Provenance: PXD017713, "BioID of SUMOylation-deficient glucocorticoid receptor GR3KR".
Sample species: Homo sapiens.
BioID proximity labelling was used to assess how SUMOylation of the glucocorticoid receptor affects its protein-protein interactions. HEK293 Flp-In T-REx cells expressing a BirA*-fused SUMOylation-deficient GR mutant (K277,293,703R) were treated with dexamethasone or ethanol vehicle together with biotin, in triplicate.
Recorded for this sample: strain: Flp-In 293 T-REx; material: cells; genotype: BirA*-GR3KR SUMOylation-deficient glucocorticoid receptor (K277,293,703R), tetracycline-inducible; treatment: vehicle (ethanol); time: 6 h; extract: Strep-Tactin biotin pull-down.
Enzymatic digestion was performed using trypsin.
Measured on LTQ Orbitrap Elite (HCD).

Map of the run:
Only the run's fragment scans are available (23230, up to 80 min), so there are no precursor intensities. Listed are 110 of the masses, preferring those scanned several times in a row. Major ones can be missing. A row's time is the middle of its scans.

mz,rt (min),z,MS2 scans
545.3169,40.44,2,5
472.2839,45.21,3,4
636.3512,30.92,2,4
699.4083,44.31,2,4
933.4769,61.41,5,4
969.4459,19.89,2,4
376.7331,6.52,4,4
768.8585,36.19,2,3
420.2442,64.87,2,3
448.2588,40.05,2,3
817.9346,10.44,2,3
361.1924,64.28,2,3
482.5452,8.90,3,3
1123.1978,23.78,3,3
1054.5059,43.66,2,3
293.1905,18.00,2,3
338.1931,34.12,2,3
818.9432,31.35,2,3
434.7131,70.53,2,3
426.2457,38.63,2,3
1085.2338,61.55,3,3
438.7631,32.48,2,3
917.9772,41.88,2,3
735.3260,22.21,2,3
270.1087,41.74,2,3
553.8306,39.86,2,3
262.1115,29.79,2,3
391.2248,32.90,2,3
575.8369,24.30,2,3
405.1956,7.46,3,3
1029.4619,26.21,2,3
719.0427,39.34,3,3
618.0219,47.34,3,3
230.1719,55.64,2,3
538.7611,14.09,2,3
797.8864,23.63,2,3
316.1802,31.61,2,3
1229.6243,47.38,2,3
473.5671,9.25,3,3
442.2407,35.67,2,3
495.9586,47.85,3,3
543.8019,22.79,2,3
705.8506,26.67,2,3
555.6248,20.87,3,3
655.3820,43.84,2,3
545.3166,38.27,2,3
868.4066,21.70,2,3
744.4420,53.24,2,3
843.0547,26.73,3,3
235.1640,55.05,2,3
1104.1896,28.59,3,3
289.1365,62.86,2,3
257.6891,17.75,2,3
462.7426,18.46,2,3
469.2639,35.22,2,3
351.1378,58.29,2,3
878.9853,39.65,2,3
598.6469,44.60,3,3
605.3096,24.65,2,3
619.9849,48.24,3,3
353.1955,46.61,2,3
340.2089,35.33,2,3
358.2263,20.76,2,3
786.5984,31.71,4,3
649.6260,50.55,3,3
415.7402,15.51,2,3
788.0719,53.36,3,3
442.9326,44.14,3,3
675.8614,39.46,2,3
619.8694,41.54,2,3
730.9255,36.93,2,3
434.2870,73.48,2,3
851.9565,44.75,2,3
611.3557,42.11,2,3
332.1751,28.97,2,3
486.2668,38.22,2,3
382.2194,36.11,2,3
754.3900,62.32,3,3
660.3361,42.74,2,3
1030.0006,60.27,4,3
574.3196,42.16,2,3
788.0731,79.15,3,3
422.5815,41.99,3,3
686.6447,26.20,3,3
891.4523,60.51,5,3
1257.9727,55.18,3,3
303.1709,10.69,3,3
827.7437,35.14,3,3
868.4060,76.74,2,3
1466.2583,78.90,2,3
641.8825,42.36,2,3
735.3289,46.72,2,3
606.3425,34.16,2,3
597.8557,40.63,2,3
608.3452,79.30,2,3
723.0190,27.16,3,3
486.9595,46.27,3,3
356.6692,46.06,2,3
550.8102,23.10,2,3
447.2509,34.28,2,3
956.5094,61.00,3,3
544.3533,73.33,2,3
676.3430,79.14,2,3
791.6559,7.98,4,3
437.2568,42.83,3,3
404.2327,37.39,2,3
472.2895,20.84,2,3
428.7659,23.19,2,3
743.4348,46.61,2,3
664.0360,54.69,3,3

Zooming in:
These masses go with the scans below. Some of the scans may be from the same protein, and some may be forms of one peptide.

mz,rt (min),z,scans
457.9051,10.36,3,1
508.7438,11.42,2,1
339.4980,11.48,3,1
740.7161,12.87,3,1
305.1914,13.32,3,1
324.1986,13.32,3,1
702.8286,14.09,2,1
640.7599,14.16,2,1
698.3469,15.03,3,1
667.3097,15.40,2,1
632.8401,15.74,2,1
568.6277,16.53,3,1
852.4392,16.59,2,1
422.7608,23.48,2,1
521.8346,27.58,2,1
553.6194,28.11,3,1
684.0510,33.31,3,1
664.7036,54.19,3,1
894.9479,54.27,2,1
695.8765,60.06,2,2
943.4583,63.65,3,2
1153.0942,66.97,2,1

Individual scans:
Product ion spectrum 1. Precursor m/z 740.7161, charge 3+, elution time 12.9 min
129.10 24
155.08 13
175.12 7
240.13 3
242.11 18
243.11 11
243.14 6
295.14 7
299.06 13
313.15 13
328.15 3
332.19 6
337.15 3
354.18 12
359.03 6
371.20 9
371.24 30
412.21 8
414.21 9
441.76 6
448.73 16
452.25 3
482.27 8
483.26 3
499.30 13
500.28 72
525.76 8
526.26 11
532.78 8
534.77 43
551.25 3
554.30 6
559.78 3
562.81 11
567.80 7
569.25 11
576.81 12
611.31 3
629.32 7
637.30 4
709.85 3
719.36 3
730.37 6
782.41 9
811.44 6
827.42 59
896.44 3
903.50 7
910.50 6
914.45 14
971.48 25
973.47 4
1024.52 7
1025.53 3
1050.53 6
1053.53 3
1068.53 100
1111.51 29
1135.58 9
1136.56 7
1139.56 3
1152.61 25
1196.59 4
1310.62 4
Rank 1: KNQKPSQVNGAPGSPTEPAGQK
Posterior probability: 0.99
Could also be: none in contention
Protein: Myb-binding protein 1A (MYBBP1A, Q9BQG0)
Interpreted peaks: 1068.53 -> y11, 500.28 -> y5, 827.42 -> y8, 534.77 -> y11^2, 971.48 -> y10, 1152.61 -> b11, 129.10 -> y1-H2O, 242.11 -> internal PGS, 448.73 -> y9-H2O^2, 914.45 -> y9, 313.15 -> internal PSQ, 499.30 -> b4, 155.08 -> internal PG, 354.18 -> b3-NH3, 576.81 -> b11^2, 569.25 -> internal PGSPTE, 243.11 -> internal NQ, 526.26 -> y11-NH3^2, 414.21 -> y8^2, 1135.58 -> b11-NH3, 371.20 -> b3, 482.27 -> b4-NH3, 412.21 -> internal PSQV, 525.76 -> y11-H2O^2, 532.78 -> b10-NH3^2, 629.32 -> y6, 567.80 -> b11-H2O^2, 295.14 -> internal PSQ-H2O, 730.37 -> y7, 1050.53 -> y11-H2O, 811.44 -> b7, 332.19 -> y3, 243.14 -> b2, 910.50 -> b8, 1196.59 -> y13, 1310.62 -> y14, 611.31 -> y6-H2O, 1139.56 -> y12, 328.15 -> internal PTE, 483.26 -> y5-NH3, 896.44 -> y9-H2O

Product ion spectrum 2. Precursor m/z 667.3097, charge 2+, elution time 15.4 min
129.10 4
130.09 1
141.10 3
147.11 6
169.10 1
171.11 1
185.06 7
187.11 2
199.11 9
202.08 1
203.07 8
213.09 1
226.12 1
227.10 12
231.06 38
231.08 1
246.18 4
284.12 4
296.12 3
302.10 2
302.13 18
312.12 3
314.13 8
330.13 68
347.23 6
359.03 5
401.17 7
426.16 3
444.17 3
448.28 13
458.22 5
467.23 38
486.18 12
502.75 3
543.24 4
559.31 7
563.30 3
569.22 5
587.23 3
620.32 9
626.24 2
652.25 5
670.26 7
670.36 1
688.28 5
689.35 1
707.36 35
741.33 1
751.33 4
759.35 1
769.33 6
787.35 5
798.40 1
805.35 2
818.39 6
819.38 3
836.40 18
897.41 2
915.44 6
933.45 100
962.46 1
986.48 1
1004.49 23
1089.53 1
Rank 1: DDVAPESGDTTVK
Posterior probability: 0.99
Could also be: none in contention
Protein: Ribosomal L1 domain-containing protein 1 (RSL1D1, O76021)
Interpreted peaks: 933.45 -> y9, 330.13 -> b3, 467.23 -> y9^2, 231.06 -> b2, 707.36 -> y7, 1004.49 -> y10, 302.13 -> a3, 836.40 -> y8, 448.28 -> y4, 486.18 -> internal PESGD, 227.10 -> internal PE, 620.32 -> y6, 199.11 -> internal PE-CO, 203.07 -> a2, 314.13 -> internal PES, 401.17 -> b4, 147.11 -> y1, 347.23 -> y3, 818.39 -> y8-H2O, 915.44 -> y9-H2O, 458.22 -> y9-H2O^2, 129.10 -> y1-H2O, 246.18 -> y2, 141.10 -> internal AP-CO, 312.12 -> b3-H2O, 563.30 -> y5, 502.75 -> y10^2, 296.12 -> internal PES-H2O, 587.23 -> internal PESGDT, 169.10 -> internal AP, 130.09 -> y1-NH3, 171.11 -> internal VA, 986.48 -> y10-H2O

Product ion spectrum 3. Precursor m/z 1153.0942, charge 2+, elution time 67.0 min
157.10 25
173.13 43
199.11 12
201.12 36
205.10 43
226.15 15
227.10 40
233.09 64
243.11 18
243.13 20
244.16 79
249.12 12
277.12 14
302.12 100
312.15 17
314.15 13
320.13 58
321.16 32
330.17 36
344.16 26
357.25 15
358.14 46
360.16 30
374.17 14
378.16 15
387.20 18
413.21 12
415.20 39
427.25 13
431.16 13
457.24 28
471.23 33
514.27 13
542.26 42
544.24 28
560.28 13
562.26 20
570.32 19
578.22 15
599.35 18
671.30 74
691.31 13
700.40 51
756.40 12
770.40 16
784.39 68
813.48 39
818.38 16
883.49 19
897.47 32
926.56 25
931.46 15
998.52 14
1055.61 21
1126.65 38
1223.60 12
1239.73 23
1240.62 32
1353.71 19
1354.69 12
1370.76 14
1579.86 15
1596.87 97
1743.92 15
Rank 1: TMSIEFPEMLAEIITNQIPK
Posterior probability: 0.99
Could also be: none in contention
Protein: Glucocorticoid receptor (NR3C1, P04150)
Interpreted peaks: 302.12 -> b3-H2O, 1596.87 -> y14, 244.16 -> y2, 671.30 -> internal PEMLAE, 233.09 -> b2, 320.13 -> b3, 700.40 -> y6, 358.14 -> internal PEM, 205.10 -> a2, 173.13 -> internal SI-CO, 542.26 -> internal PEMLA, 227.10 -> internal PE, 415.20 -> b4-H2O, 813.48 -> y7, 1126.65 -> y10, 330.17 -> internal SIE, 201.12 -> internal SI, 471.23 -> internal PEML, 457.24 -> internal ITNQ, 544.24 -> b5-H2O, 344.16 -> internal TNQ, 926.56 -> y8, 1239.73 -> y11, 1055.61 -> y9, 243.13 -> internal IE, 562.26 -> b5, 599.35 -> y5, 243.11 -> internal NQ, 312.15 -> internal SIE-H2O, 1579.86 -> y14-NH3, 226.15 -> y2-H2O, 1743.92 -> y15, 357.25 -> y3, 374.17 -> internal EFP, 277.12 -> internal EF, 1370.76 -> y12, 691.31 -> b6-H2O, 427.25 -> internal LAEI, 249.12 -> internal EF-CO, 199.11 -> internal PE-CO

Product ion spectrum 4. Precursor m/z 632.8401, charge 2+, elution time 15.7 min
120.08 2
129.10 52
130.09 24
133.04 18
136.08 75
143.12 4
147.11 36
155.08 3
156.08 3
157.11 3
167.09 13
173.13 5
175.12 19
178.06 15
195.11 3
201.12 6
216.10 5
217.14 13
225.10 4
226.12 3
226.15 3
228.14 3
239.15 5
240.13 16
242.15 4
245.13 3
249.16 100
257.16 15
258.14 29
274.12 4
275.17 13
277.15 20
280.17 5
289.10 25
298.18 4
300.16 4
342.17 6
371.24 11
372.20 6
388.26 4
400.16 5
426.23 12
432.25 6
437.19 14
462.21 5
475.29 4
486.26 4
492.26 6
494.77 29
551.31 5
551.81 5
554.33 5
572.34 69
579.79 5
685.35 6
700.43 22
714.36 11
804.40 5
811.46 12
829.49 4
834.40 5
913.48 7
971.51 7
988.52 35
Rank 1: YIC[Carbamidomethyl]QKPSIQK
Posterior probability: 0.99
Could also be: none in contention
Protein: E3 ubiquitin-protein ligase HUWE1 (HUWE1, Q7Z6Z7)
Interpreted peaks: 249.16 -> a2, 136.08 -> immonium Y, 572.34 -> y5, 129.10 -> y1-H2O, 147.11 -> y1, 988.52 -> y8, 258.14 -> y2-NH3, 494.77 -> y8^2, 289.10 -> internal C[Carbamidomethyl]Q, 130.09 -> y1-NH3, 700.43 -> y6, 277.15 -> b2, 133.04 -> immonium C(cam), 257.16 -> y2-H2O, 437.19 -> b3, 275.17 -> y2, 426.23 -> internal PSIQ, 811.46 -> y7-NH3, 971.51 -> y8-NH3, 201.12 -> internal SI, 280.17 -> internal PSI-H2O, 551.81 -> y9^2 M+1, 551.31 -> y9^2, 554.33 -> y5-H2O, 173.13 -> internal SI-CO, 475.29 -> y4, 298.18 -> internal PSI, 242.15 -> internal IQ, 486.26 -> y8-NH3^2, 388.26 -> y3, 274.12 -> internal IC[Carbamidomethyl], 226.15 -> internal KP

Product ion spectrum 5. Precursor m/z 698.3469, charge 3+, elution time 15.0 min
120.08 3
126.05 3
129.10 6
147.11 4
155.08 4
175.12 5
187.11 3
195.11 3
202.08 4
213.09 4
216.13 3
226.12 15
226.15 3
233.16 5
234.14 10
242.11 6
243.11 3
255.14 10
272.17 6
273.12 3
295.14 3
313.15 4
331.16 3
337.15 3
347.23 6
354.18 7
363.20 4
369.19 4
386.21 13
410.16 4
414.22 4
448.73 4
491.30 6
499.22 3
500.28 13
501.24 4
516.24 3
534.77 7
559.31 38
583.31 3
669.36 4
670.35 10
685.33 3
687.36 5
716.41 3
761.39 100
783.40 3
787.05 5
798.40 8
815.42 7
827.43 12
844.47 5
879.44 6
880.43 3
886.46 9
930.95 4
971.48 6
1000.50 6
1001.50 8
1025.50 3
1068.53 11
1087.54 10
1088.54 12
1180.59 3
Compared with scan 1, this peptide measures about 127.11 Da lighter. The peaks in common include scan 1's y5, y8, y8^2, y10, y11 and y11^2. Shifted by that mass: that scan's b8 to 783.40 (b7 here), b11 to 1025.50 (b10 here).
Rank 1: NQKPSQ[Deamidated]VNGAPGSPTEPAGQK
Posterior probability: 0.50
Could also be: NQKPSQVN[Deamidated]GAPGSPTEPAGQK (0.20); N[Deamidated]QKPSQVNGAPGSPTEPAGQK (0.10)
Protein: Myb-binding protein 1A (MYBBP1A, Q9BQG0), if the peptide is right
Interpreted peaks for the first candidate: 226.12 -> b4-NH3^2, 500.28 -> y5, 827.43 -> y8, 1068.53 -> y11, 534.77 -> y11^2, 354.18 -> b3-NH3, 129.10 -> y1-H2O, 879.44 -> b8-H2O, 971.48 -> y10, 242.11 -> internal PGS, 147.11 -> y1, 414.22 -> y8^2, 448.73 -> y9-H2O^2, 313.15 -> internal APGS, 243.11 -> b2, 1025.50 -> b10, 783.40 -> b7

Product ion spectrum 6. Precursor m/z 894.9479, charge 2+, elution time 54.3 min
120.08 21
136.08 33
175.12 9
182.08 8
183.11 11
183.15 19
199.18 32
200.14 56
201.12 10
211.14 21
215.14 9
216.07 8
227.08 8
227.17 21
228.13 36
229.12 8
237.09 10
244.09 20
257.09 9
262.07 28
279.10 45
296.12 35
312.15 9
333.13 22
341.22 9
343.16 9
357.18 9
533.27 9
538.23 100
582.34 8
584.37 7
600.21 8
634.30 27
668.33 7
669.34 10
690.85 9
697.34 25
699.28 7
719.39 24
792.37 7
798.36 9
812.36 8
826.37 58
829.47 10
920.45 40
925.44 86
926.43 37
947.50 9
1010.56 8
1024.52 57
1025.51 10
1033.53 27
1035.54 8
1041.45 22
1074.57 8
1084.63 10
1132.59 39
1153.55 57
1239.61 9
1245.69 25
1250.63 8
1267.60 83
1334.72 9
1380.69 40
Rank 1: LLDSMHEVVENLLNY
Posterior probability: 0.99
Could also be: none in contention
Protein: Glucocorticoid receptor (NR3C1, P04150)
Interpreted peaks: 925.44 -> b8, 1267.60 -> b11, 826.37 -> b7, 1024.52 -> b9, 1153.55 -> b10, 200.14 -> internal NL-CO, 279.10 -> y2-NH3, 1380.69 -> b12, 228.13 -> internal NL, 296.12 -> y2, 136.08 -> immonium Y, 199.18 -> a2, 634.30 -> b11^2, 697.34 -> b6, 227.17 -> b2, 244.09 -> internal EN, 669.34 -> a6, 201.12 -> internal LD-CO, 341.22 -> internal NLL, 343.16 -> internal VEN, 690.85 -> b12^2, 357.18 -> internal ENL, 229.12 -> internal LD, 182.08 -> y1

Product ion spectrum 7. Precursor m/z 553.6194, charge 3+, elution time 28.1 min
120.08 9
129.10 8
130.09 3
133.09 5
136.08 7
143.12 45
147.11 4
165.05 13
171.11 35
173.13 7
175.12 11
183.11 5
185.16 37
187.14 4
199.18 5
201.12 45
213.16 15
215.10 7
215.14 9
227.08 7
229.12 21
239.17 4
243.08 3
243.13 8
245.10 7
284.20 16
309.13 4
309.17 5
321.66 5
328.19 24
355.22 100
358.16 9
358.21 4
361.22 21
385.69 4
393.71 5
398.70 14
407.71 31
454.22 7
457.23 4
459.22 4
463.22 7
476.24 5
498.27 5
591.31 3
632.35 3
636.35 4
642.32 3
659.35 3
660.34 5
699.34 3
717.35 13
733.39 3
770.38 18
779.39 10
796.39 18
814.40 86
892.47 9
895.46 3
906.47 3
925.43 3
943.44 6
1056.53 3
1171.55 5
Rank 1: not identified

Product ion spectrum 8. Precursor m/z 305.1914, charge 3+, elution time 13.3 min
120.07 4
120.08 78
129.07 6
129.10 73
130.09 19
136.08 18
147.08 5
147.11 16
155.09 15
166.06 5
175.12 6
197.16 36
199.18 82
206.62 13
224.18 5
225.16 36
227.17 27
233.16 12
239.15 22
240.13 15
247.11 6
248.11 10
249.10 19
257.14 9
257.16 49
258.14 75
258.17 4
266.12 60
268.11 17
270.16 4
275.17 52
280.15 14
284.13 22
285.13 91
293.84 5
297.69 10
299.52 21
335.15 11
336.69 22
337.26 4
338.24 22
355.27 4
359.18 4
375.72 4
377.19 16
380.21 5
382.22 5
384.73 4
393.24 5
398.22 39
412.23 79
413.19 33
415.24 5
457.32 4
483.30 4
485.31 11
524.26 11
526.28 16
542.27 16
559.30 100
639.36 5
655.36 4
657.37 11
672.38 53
Rank 1: KLLFHQK
Posterior probability: 0.99
Could also be: none in contention
Protein: Glucocorticoid receptor (NR3C1, P04150)
Interpreted peaks: 559.30 -> y4, 285.13 -> internal FH, 199.18 -> internal LL-CO, 412.23 -> y3, 120.08 -> immonium F, 258.14 -> y2-NH3, 129.10 -> y1-H2O, 266.12 -> internal HQ, 672.38 -> y5, 275.17 -> y2, 257.16 -> y2-H2O, 398.22 -> internal LFH, 225.16 -> b2-NH3, 227.17 -> internal LL, 336.69 -> y5^2, 338.24 -> b3-NH3, 299.52 -> precursor-NH3^3, 130.09 -> y1-NH3, 542.27 -> y4-NH3, 526.28 -> internal LFHQ, 147.11 -> y1, 280.15 -> y4^2, 206.62 -> y3^2, 485.31 -> b4-NH3, 257.14 -> internal FH-CO, 224.18 -> b2-H2O, 393.24 -> y6^2, 655.36 -> y5-NH3, 384.73 -> y6-NH3^2, 375.72 -> b6-NH3^2, 337.26 -> b3-H2O, 355.27 -> b3

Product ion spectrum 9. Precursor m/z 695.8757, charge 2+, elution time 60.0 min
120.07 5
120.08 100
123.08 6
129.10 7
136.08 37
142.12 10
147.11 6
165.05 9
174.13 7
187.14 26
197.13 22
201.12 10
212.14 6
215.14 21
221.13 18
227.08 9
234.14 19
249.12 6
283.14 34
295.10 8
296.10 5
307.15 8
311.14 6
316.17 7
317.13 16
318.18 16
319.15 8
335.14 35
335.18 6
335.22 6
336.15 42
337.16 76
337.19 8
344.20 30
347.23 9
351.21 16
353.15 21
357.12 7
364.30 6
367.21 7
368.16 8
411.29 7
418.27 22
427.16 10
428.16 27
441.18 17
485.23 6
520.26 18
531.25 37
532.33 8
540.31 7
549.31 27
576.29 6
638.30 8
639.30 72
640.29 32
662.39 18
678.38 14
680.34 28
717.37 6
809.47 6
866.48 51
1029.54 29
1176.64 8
Rank 1: LTFYGFLMALSK
Posterior probability: 0.99
Could also be: none in contention
Protein: Centriolar satellite-associated tubulin polyglutamylase complex regulator 1 (CSTPP1, Q9H6J7)
Interpreted peaks: 120.08 -> immonium F, 866.48 -> y8, 136.08 -> immonium Y, 344.20 -> b3-H2O, 1029.54 -> y9, 549.31 -> y5, 187.14 -> a2, 418.27 -> y4, 197.13 -> b2-H2O, 215.14 -> b2, 234.14 -> y2, 662.39 -> y6, 318.18 -> internal GFL, 347.23 -> y3, 368.16 -> internal FYG, 129.10 -> y1-H2O, 316.17 -> internal LMA, 147.11 -> y1, 809.47 -> y7

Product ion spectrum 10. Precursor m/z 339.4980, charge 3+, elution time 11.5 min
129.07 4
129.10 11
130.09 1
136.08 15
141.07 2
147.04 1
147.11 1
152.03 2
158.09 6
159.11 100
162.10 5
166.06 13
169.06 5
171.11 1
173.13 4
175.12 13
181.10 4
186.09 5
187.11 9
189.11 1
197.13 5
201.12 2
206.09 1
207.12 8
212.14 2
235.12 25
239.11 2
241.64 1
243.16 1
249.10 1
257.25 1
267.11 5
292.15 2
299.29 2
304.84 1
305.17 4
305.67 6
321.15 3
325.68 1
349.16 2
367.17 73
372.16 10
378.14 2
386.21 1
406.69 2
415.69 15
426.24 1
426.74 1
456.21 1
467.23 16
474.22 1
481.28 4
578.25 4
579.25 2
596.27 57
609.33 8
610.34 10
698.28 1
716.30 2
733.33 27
Rank 1: SVPHEEYR
Posterior probability: 0.99
Could also be: none in contention
Protein: Myelin expression factor 2 (MYEF2, Q9P2K5)
Interpreted peaks: 159.11 -> a2, 367.17 -> y5^2, 596.27 -> y4, 733.33 -> y5, 235.12 -> internal PH, 467.23 -> y3, 136.08 -> immonium Y, 415.69 -> y6^2, 175.12 -> y1, 187.11 -> b2, 207.12 -> internal PH-CO, 158.09 -> y1-NH3, 197.13 -> internal VP, 267.11 -> internal HE, 578.25 -> y4-H2O, 321.15 -> y2-NH3, 239.11 -> internal HE-CO, 406.69 -> y6-H2O^2, 716.30 -> y5-NH3, 249.10 -> internal HE-H2O

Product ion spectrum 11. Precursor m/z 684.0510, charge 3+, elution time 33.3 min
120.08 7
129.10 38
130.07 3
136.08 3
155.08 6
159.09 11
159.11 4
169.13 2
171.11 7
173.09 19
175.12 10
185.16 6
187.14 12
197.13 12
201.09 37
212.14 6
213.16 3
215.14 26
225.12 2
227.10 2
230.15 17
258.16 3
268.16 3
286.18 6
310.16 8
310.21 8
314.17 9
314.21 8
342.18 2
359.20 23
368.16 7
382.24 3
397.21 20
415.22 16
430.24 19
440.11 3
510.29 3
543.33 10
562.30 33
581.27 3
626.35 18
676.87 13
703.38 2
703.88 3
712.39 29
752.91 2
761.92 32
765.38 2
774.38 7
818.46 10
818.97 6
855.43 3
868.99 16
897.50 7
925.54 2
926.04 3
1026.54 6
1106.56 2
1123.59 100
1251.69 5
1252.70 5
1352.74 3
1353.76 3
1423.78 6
Rank 1: AEITLVATKPEK[Biotin]LAPSR
Posterior probability: 0.90
Could also be: none in contention
Protein: Coatomer subunit gamma-2 (COPG2, Q9UBF2)
Interpreted peaks: 1123.59 -> y8, 201.09 -> b2, 562.30 -> y8^2, 761.92 -> y12^2, 712.39 -> y11^2, 215.14 -> internal IT, 359.20 -> y3, 397.21 -> b4-H2O, 430.24 -> y4, 173.09 -> a2, 626.35 -> y9^2, 230.15 -> internal TK, 868.99 -> y14^2, 415.22 -> b4, 676.87 -> y10^2, 187.14 -> internal IT-CO, 197.13 -> internal IT-H2O, 175.12 -> y1, 818.46 -> y13^2, 543.33 -> y5, 314.17 -> b3, 314.21 -> internal TLV, 897.50 -> y6, 171.11 -> internal VA, 185.16 -> internal LV-CO, 1423.78 -> y11, 212.14 -> internal TK-H2O, 1026.54 -> y7, 286.18 -> a3, 1252.70 -> y9 M+1, 1251.69 -> y9, 510.29 -> b5-H2O, 703.88 -> y11-NH3^2, 1352.74 -> y10, 213.16 -> internal LV, 926.04 -> y15^2 M+1, 1106.56 -> y8-NH3, 925.54 -> y15^2, 752.91 -> y12-H2O^2, 703.38 -> y11-H2O^2, 342.18 -> y3-NH3, 227.10 -> internal PE

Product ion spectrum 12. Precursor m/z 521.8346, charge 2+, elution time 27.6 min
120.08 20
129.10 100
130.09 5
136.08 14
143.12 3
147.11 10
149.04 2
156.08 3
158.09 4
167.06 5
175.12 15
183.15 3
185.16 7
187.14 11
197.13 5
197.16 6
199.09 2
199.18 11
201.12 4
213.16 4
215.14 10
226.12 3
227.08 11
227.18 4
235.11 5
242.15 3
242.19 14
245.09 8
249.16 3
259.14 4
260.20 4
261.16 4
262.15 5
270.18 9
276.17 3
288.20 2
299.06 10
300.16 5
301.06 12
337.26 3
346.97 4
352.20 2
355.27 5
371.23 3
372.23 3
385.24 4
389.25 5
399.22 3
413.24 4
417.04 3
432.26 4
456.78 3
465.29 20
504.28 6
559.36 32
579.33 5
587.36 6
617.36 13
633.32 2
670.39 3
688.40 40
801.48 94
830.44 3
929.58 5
Rank 1: IKLEGIITR
Posterior probability: 0.99
Could also be: none in contention
Protein: Structural maintenance of chromosomes protein 3 (SMC3, Q9UQE7)
Interpreted peaks: 801.48 -> y7, 688.40 -> y6, 559.36 -> y5, 465.29 -> y8^2, 175.12 -> y1, 242.19 -> b2, 187.14 -> internal IT-CO, 199.18 -> internal II-CO, 215.14 -> internal IT, 929.58 -> y8, 355.27 -> b3, 197.13 -> internal IT-H2O, 300.16 -> internal LEG, 389.25 -> y3, 227.18 -> internal II, 259.14 -> y2-NH3, 158.09 -> y1-NH3, 413.24 -> internal LEGI, 385.24 -> internal GIIT, 371.23 -> internal KLE, 337.26 -> b3-H2O, 276.17 -> y2, 456.78 -> y8-NH3^2, 670.39 -> y6-H2O, 372.23 -> y3-NH3

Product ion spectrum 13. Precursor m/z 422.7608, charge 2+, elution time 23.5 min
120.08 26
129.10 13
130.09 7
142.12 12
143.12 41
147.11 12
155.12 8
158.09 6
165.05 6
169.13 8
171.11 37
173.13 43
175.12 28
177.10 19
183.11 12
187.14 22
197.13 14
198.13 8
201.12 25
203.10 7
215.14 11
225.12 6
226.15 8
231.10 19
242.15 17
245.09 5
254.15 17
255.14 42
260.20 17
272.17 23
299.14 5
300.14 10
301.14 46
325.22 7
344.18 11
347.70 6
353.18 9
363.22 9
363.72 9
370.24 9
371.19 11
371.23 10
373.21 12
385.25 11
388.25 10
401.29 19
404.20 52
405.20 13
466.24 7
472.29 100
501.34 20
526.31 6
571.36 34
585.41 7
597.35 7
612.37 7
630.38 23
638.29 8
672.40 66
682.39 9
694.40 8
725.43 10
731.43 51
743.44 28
Rank 1: ITELQLK
Posterior probability: 0.99
Could also be: none in contention
Protein: Nucleoprotein TPR (TPR, P12270)
Interpreted peaks: 731.43 -> y6, 630.38 -> y5, 187.14 -> a2, 501.34 -> y4, 260.20 -> y2, 197.13 -> b2-H2O, 129.10 -> y1-H2O, 147.11 -> y1, 215.14 -> b2, 344.18 -> b3, 371.23 -> y3-NH3, 388.25 -> y3, 370.24 -> y3-H2O, 130.09 -> y1-NH3, 612.37 -> y5-H2O

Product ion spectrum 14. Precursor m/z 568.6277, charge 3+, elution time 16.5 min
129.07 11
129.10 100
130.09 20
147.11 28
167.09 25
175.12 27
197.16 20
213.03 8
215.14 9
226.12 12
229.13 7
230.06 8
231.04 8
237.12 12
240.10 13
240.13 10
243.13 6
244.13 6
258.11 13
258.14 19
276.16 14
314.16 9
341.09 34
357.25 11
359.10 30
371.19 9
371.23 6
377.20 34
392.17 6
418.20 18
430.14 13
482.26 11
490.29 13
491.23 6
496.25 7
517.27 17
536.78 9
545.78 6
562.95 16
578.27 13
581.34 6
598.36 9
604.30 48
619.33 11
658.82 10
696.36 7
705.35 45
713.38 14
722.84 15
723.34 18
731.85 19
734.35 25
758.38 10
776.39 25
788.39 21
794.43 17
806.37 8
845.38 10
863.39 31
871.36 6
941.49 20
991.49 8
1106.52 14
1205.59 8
Rank 1: KIEQVDKEDEITEK
Posterior probability: 0.99
Could also be: none in contention
Protein: Nucleolar protein 58 (NOP58, Q9Y2X3)
Interpreted peaks: 129.10 -> y1-H2O, 377.20 -> y3, 863.39 -> y7, 147.11 -> y1, 734.35 -> y6, 788.39 -> y13^2, 130.09 -> y1-NH3, 258.14 -> y2-H2O, 731.85 -> y12^2, 723.34 -> y12-NH3^2, 562.95 -> precursor-NH3^3, 722.84 -> y12-H2O^2, 713.38 -> b6, 1106.52 -> y9, 276.16 -> y2, 490.29 -> y4, 482.26 -> b4-NH3, 619.33 -> y5, 845.38 -> y7-H2O, 658.82 -> y11-NH3^2, 598.36 -> b5, 991.49 -> y8, 1205.59 -> y10, 696.36 -> b6-NH3, 496.25 -> y8^2, 581.34 -> b5-NH3, 371.23 -> b3

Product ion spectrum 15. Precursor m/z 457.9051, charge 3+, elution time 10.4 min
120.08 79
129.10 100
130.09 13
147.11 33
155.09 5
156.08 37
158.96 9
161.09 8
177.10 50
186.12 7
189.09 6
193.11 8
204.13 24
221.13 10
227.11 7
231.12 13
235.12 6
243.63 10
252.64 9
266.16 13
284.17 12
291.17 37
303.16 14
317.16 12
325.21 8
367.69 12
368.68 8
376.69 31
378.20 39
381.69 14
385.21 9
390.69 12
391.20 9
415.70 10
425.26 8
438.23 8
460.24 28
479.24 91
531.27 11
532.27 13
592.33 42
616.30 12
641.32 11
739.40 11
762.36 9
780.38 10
Rank 1: HKHETFITSSGK
Posterior probability: 0.99
Could also be: none in contention
Protein: Protein virilizer homolog (VIRMA, Q69YN4)
Interpreted peaks: 129.10 -> y1-H2O, 479.24 -> y5, 120.08 -> immonium F, 592.33 -> y6, 378.20 -> y4, 291.17 -> y3, 147.11 -> y1, 204.13 -> y2, 381.69 -> b6-H2O^2, 231.12 -> y5-H2O^2, 266.16 -> b2, 130.09 -> y1-NH3, 390.69 -> b6^2, 317.16 -> b5^2, 739.40 -> y7, 780.38 -> b6, 385.21 -> b3-H2O, 762.36 -> b6-H2O, 438.23 -> b7-H2O^2, 193.11 -> b3-H2O^2, 161.09 -> internal TS-CO, 186.12 -> y2-H2O, 189.09 -> internal TS

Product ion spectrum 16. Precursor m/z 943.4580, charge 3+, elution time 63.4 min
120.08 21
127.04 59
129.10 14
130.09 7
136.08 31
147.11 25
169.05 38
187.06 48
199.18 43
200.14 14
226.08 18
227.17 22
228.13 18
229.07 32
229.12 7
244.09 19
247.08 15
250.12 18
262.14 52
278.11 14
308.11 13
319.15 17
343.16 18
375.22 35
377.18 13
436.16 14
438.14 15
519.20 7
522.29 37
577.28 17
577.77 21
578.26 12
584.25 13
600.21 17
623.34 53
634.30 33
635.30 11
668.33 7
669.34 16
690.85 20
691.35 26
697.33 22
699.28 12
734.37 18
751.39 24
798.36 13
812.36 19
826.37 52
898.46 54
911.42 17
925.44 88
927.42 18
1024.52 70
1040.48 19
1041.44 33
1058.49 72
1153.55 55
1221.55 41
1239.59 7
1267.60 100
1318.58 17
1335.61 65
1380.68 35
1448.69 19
Against scan 6, the neutral mass is about 1039.47 Da heavier. Shared peaks include that scan's b7, b8, b9, b10, b11, b11^2, b12 and b12^2. Shifted by that mass: scan 6's y1 to 1221.55 (y9 here), y2 to 1335.61 (y10 here).
Rank 1: LLDSMHEVVENLLNYC[Carbamidomethyl]FQTFLDK
Posterior probability: 0.99
Could also be: none in contention
Protein: Glucocorticoid receptor (NR3C1, P04150)
Interpreted peaks: 1267.60 -> b11, 925.44 -> b8, 1058.49 -> y8, 1024.52 -> b9, 1335.61 -> y10, 1153.55 -> b10, 898.46 -> y7, 623.34 -> y5, 826.37 -> b7, 262.14 -> y2, 199.18 -> a2, 1221.55 -> y9, 522.29 -> y4, 375.22 -> y3, 1380.68 -> b12, 634.30 -> b11^2, 136.08 -> immonium Y, 691.35 -> b12^2 M+1, 147.11 -> y1, 751.39 -> y6, 227.17 -> b2, 697.33 -> b6, 120.08 -> immonium F, 690.85 -> b12^2, 1448.69 -> y11, 1040.48 -> y8-H2O, 244.09 -> internal EN, 226.08 -> internal EN-H2O, 250.12 -> internal NY-CO, 734.37 -> y6-NH3, 228.13 -> internal NL, 343.16 -> internal VEN, 1318.58 -> y10-NH3, 577.28 -> b10^2, 669.34 -> a6, 438.14 -> internal NYC[Carbamidomethyl], 129.10 -> y1-H2O, 200.14 -> internal NL-CO, 278.11 -> internal NY, 436.16 -> internal C[Carbamidomethyl]FQ, 377.18 -> internal FQT, 308.11 -> internal C[Carbamidomethyl]F, 1239.59 -> a11, 130.09 -> y1-NH3, 229.12 -> internal LD

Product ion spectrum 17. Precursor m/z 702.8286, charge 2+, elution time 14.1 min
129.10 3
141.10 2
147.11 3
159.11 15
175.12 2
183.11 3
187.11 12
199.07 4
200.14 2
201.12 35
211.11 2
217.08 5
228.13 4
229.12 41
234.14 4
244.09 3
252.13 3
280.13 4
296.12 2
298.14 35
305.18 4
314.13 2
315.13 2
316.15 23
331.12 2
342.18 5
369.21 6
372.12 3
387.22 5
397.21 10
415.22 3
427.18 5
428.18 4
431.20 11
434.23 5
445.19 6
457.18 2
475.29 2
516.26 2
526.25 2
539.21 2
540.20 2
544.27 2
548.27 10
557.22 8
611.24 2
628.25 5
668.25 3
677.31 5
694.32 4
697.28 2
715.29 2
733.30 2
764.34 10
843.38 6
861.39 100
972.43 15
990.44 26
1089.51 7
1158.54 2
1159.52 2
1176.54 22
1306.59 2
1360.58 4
Rank 1: VESVEPSENEASK
Posterior probability: 0.99
Could also be: none in contention
Protein: Pinin (PNN, Q9H307)
Interpreted peaks: 861.39 -> y8, 229.12 -> b2, 201.12 -> a2, 298.14 -> b3-H2O, 990.44 -> y9, 316.15 -> b3, 1176.54 -> y11, 159.11 -> internal SV-CO, 972.43 -> y9-H2O, 187.11 -> internal SV, 431.20 -> y8^2, 548.27 -> y5, 764.34 -> y7, 397.21 -> b4-H2O, 557.22 -> internal PSENE, 1089.51 -> y10, 843.38 -> y8-H2O, 445.19 -> internal ESVE, 677.31 -> y6, 434.23 -> y4, 387.22 -> a4, 217.08 -> internal ES, 199.07 -> internal ES-H2O, 428.18 -> internal PSEN, 305.18 -> y3, 234.14 -> y2, 129.10 -> y1-H2O, 147.11 -> y1, 415.22 -> b4, 244.09 -> internal EN, 1158.54 -> y11-H2O, 211.11 -> b2-H2O, 526.25 -> b5-H2O, 315.13 -> internal NEA, 516.26 -> a5, 296.12 -> internal EPS-H2O, 314.13 -> internal EPS, 544.27 -> b5, 331.12 -> internal SEN, 1159.52 -> y11-NH3

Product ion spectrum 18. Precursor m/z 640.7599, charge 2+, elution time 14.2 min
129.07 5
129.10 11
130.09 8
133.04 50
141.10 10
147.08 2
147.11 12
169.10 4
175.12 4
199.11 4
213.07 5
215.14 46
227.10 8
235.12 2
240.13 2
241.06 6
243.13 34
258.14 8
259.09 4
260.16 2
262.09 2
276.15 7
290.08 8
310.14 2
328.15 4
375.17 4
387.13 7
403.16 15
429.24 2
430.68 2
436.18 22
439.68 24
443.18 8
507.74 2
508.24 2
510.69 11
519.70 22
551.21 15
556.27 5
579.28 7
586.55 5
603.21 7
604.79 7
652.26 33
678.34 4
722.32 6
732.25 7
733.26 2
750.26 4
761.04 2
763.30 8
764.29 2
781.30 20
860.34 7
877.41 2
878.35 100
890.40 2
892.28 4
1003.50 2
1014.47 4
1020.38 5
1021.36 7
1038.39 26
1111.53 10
Rank 1: LEC[Carbamidomethyl]PETDC[Carbamidomethyl]EK
Posterior probability: 0.99
Could also be: none in contention
Protein: Interferon-induced protein with tetratricopeptide repeats 5 (IFIT5, Q13325)
Interpreted peaks: 878.35 -> y7, 133.04 -> immonium C(cam), 215.14 -> a2, 243.13 -> b2, 652.26 -> y5, 1038.39 -> y8, 439.68 -> y7^2, 436.18 -> y3, 519.70 -> y8^2, 781.30 -> y6, 551.21 -> y4, 403.16 -> b3, 147.11 -> y1, 129.10 -> y1-H2O, 510.69 -> y8-H2O^2, 443.18 -> internal PETD, 290.08 -> internal EC[Carbamidomethyl], 258.14 -> y2-H2O, 130.09 -> y1-NH3, 227.10 -> internal PE, 276.15 -> y2, 603.21 -> internal PETDC[Carbamidomethyl], 732.25 -> internal PETDC[Carbamidomethyl]E, 1021.36 -> y8-NH3, 387.13 -> internal EC[Carbamidomethyl]P, 860.34 -> y7-H2O, 1020.38 -> y8-H2O, 375.17 -> a3, 199.11 -> internal PE-CO, 328.15 -> internal PET, 430.68 -> y7-H2O^2, 262.09 -> internal EC[Carbamidomethyl]-CO, 310.14 -> internal PET-H2O

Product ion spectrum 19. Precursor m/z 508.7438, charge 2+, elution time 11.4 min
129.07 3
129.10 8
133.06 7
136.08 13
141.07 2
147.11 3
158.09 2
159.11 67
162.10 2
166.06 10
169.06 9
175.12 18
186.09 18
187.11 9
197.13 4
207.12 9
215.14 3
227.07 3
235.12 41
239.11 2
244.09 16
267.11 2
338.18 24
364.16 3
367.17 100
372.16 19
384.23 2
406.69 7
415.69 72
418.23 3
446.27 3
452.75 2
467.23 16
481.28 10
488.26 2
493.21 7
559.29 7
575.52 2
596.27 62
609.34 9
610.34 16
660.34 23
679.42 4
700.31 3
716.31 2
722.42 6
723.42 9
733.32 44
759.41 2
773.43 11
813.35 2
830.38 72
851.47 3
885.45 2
Same neutral mass as scan 10, in a different charge state and at about the same time. Recurring here: that scan's b2, y1, y3, y4, y5, y5^2 and y6^2.
Rank 1: SVPHEEYR
Posterior probability: 0.99
Could also be: none in contention
Protein: Myelin expression factor 2 (MYEF2, Q9P2K5)
Interpreted peaks: 367.17 -> y5^2, 830.38 -> y6, 415.69 -> y6^2, 159.11 -> a2, 596.27 -> y4, 733.32 -> y5, 235.12 -> internal PH, 338.18 -> y2, 175.12 -> y1, 467.23 -> y3, 136.08 -> immonium Y, 207.12 -> internal PH-CO, 187.11 -> b2, 406.69 -> y6-H2O^2, 493.21 -> internal PHEE, 197.13 -> internal VP, 364.16 -> internal PHE, 813.35 -> y6-NH3, 158.09 -> y1-NH3, 716.31 -> y5-NH3, 239.11 -> internal HE-CO, 267.11 -> internal HE

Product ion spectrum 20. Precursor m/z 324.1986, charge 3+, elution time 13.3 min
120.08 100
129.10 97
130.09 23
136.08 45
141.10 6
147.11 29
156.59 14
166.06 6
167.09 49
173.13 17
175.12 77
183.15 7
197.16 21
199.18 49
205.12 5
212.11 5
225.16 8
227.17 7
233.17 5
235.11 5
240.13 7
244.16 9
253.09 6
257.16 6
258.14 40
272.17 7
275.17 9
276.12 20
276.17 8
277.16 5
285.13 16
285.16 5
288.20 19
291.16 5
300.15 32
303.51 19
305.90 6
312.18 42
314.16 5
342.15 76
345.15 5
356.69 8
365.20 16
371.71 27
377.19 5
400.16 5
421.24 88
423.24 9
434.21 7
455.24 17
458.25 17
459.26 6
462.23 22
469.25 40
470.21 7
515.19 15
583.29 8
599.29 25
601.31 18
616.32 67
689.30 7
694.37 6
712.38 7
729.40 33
Relative to scan 8, the neutral mass is about 57.02 Da heavier. The peaks in common include scan 8's y1 and y2. Moved by the same mass, divided by the ion's charge: that scan's y3 to 469.25, y4 to 616.32, y5 to 729.40, y5^2 to 365.20.
Rank 1: KLLFH[Carbamidomethyl]QK
Posterior probability: 0.90
Could also be: none in contention
Protein: Glucocorticoid receptor (NR3C1, P04150)
Interpreted peaks: 120.08 -> immonium F, 129.10 -> y1-H2O, 616.32 -> y4, 258.14 -> y2-NH3, 469.25 -> y3, 729.40 -> y5, 300.15 -> y4-NH3^2, 147.11 -> y1, 599.29 -> y4-NH3, 130.09 -> y1-NH3, 455.24 -> internal LFH[Carbamidomethyl], 365.20 -> y5^2, 275.17 -> y2, 225.16 -> b2-NH3, 356.69 -> y5-NH3^2, 583.29 -> internal LFH[Carbamidomethyl]Q, 712.38 -> y5-NH3, 257.16 -> y2-H2O

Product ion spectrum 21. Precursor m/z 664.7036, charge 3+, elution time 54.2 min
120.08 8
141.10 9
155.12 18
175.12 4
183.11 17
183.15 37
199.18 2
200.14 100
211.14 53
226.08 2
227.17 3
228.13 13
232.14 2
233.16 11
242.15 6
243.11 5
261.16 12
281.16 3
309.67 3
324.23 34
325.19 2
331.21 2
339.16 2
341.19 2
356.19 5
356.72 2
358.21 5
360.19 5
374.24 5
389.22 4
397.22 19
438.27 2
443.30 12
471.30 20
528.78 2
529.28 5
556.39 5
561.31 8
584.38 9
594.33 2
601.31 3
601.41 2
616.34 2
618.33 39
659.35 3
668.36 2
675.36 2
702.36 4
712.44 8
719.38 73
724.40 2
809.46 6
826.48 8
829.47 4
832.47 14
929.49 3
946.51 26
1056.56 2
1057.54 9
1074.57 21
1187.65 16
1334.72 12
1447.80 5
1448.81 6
Rank 1: unidentified

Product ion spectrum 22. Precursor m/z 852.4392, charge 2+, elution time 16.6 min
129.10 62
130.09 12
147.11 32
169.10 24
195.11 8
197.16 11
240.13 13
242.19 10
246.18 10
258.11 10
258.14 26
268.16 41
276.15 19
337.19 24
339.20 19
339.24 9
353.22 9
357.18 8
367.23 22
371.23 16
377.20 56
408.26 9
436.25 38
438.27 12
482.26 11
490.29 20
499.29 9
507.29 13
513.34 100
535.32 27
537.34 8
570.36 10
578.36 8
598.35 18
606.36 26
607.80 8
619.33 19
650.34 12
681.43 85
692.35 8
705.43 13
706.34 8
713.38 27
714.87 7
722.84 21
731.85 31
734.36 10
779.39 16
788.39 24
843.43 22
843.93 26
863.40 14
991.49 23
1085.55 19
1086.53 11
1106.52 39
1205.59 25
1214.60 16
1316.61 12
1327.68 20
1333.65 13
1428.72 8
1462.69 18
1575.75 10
Same neutral mass as scan 14, at another charge and at about the same time. Shared peaks include scan 14's y5, y6, y7, y8, y9, y10, y12^2 and y13^2.
Rank 1: KIEQVDKEDEITEK
Posterior probability: 0.99
Could also be: none in contention
Protein: Nucleolar protein 58 (NOP58, Q9Y2X3)
Interpreted peaks: 129.10 -> y1-H2O, 377.20 -> y3, 1106.52 -> y9, 147.11 -> y1, 731.85 -> y12^2, 713.38 -> b6, 843.93 -> precursor-NH3^2, 258.14 -> y2-H2O, 1205.59 -> y10, 788.39 -> y13^2, 991.49 -> y8, 843.43 -> precursor-H2O^2, 722.84 -> y12-H2O^2, 1327.68 -> b11, 490.29 -> y4, 1085.55 -> b9, 619.33 -> y5, 276.15 -> y2, 1462.69 -> y12, 598.35 -> b5, 779.39 -> b13^2, 1214.60 -> b10, 371.23 -> b3, 863.40 -> y7, 1333.65 -> y11, 1316.61 -> y11-NH3, 130.09 -> y1-NH3, 482.26 -> b4-NH3, 734.36 -> y6, 258.11 -> internal EQ, 242.19 -> b2, 570.36 -> a5, 353.22 -> b3-H2O, 499.29 -> b4, 607.80 -> b10^2, 357.18 -> internal EQV, 1428.72 -> b12, 714.87 -> b12^2

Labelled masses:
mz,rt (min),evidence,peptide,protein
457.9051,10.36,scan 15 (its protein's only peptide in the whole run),HKHETFITSSGK,VIRMA (rests on one peptide)
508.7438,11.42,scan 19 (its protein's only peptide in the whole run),SVPHEEYR,MYEF2 (rests on one peptide)
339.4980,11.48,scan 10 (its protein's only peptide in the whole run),SVPHEEYR,MYEF2 (rests on one peptide)
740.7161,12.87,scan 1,KNQKPSQVNGAPGSPTEPAGQK,MYBBP1A
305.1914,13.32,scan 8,KLLFHQK,NR3C1
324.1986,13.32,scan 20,KLLFH[Carbamidomethyl]QK,NR3C1
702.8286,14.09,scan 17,VESVEPSENEASK,PNN
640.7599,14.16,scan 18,LEC[Carbamidomethyl]PETDC[Carbamidomethyl]EK,IFIT5
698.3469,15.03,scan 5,NQKPSQ[Deamidated]VNGAPGSPTEPAGQK (uncertain),"MYBBP1A, if the peptide is right"
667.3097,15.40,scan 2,DDVAPESGDTTVK,RSL1D1
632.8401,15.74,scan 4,YIC[Carbamidomethyl]QKPSIQK,HUWE1
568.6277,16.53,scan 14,KIEQVDKEDEITEK,NOP58
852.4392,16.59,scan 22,KIEQVDKEDEITEK,NOP58
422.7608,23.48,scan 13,ITELQLK,TPR
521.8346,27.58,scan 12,IKLEGIITR,SMC3
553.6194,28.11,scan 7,unassigned,-
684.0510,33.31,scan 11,AEITLVATKPEK[Biotin]LAPSR,COPG2
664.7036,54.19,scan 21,unassigned,-
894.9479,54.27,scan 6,LLDSMHEVVENLLNY,NR3C1
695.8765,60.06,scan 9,LTFYGFLMALSK,CSTPP1
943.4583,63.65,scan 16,LLDSMHEVVENLLNYC[Carbamidomethyl]FQTFLDK,NR3C1
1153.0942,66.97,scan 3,TMSIEFPEMLAEIITNQIPK,NR3C1

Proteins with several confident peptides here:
- Scans 3, 6, 8, 16 and 20: 4 peptides of Glucocorticoid receptor (NR3C1, P04150). These scans cover residues 721-763 and 771-777 of its 777 residues.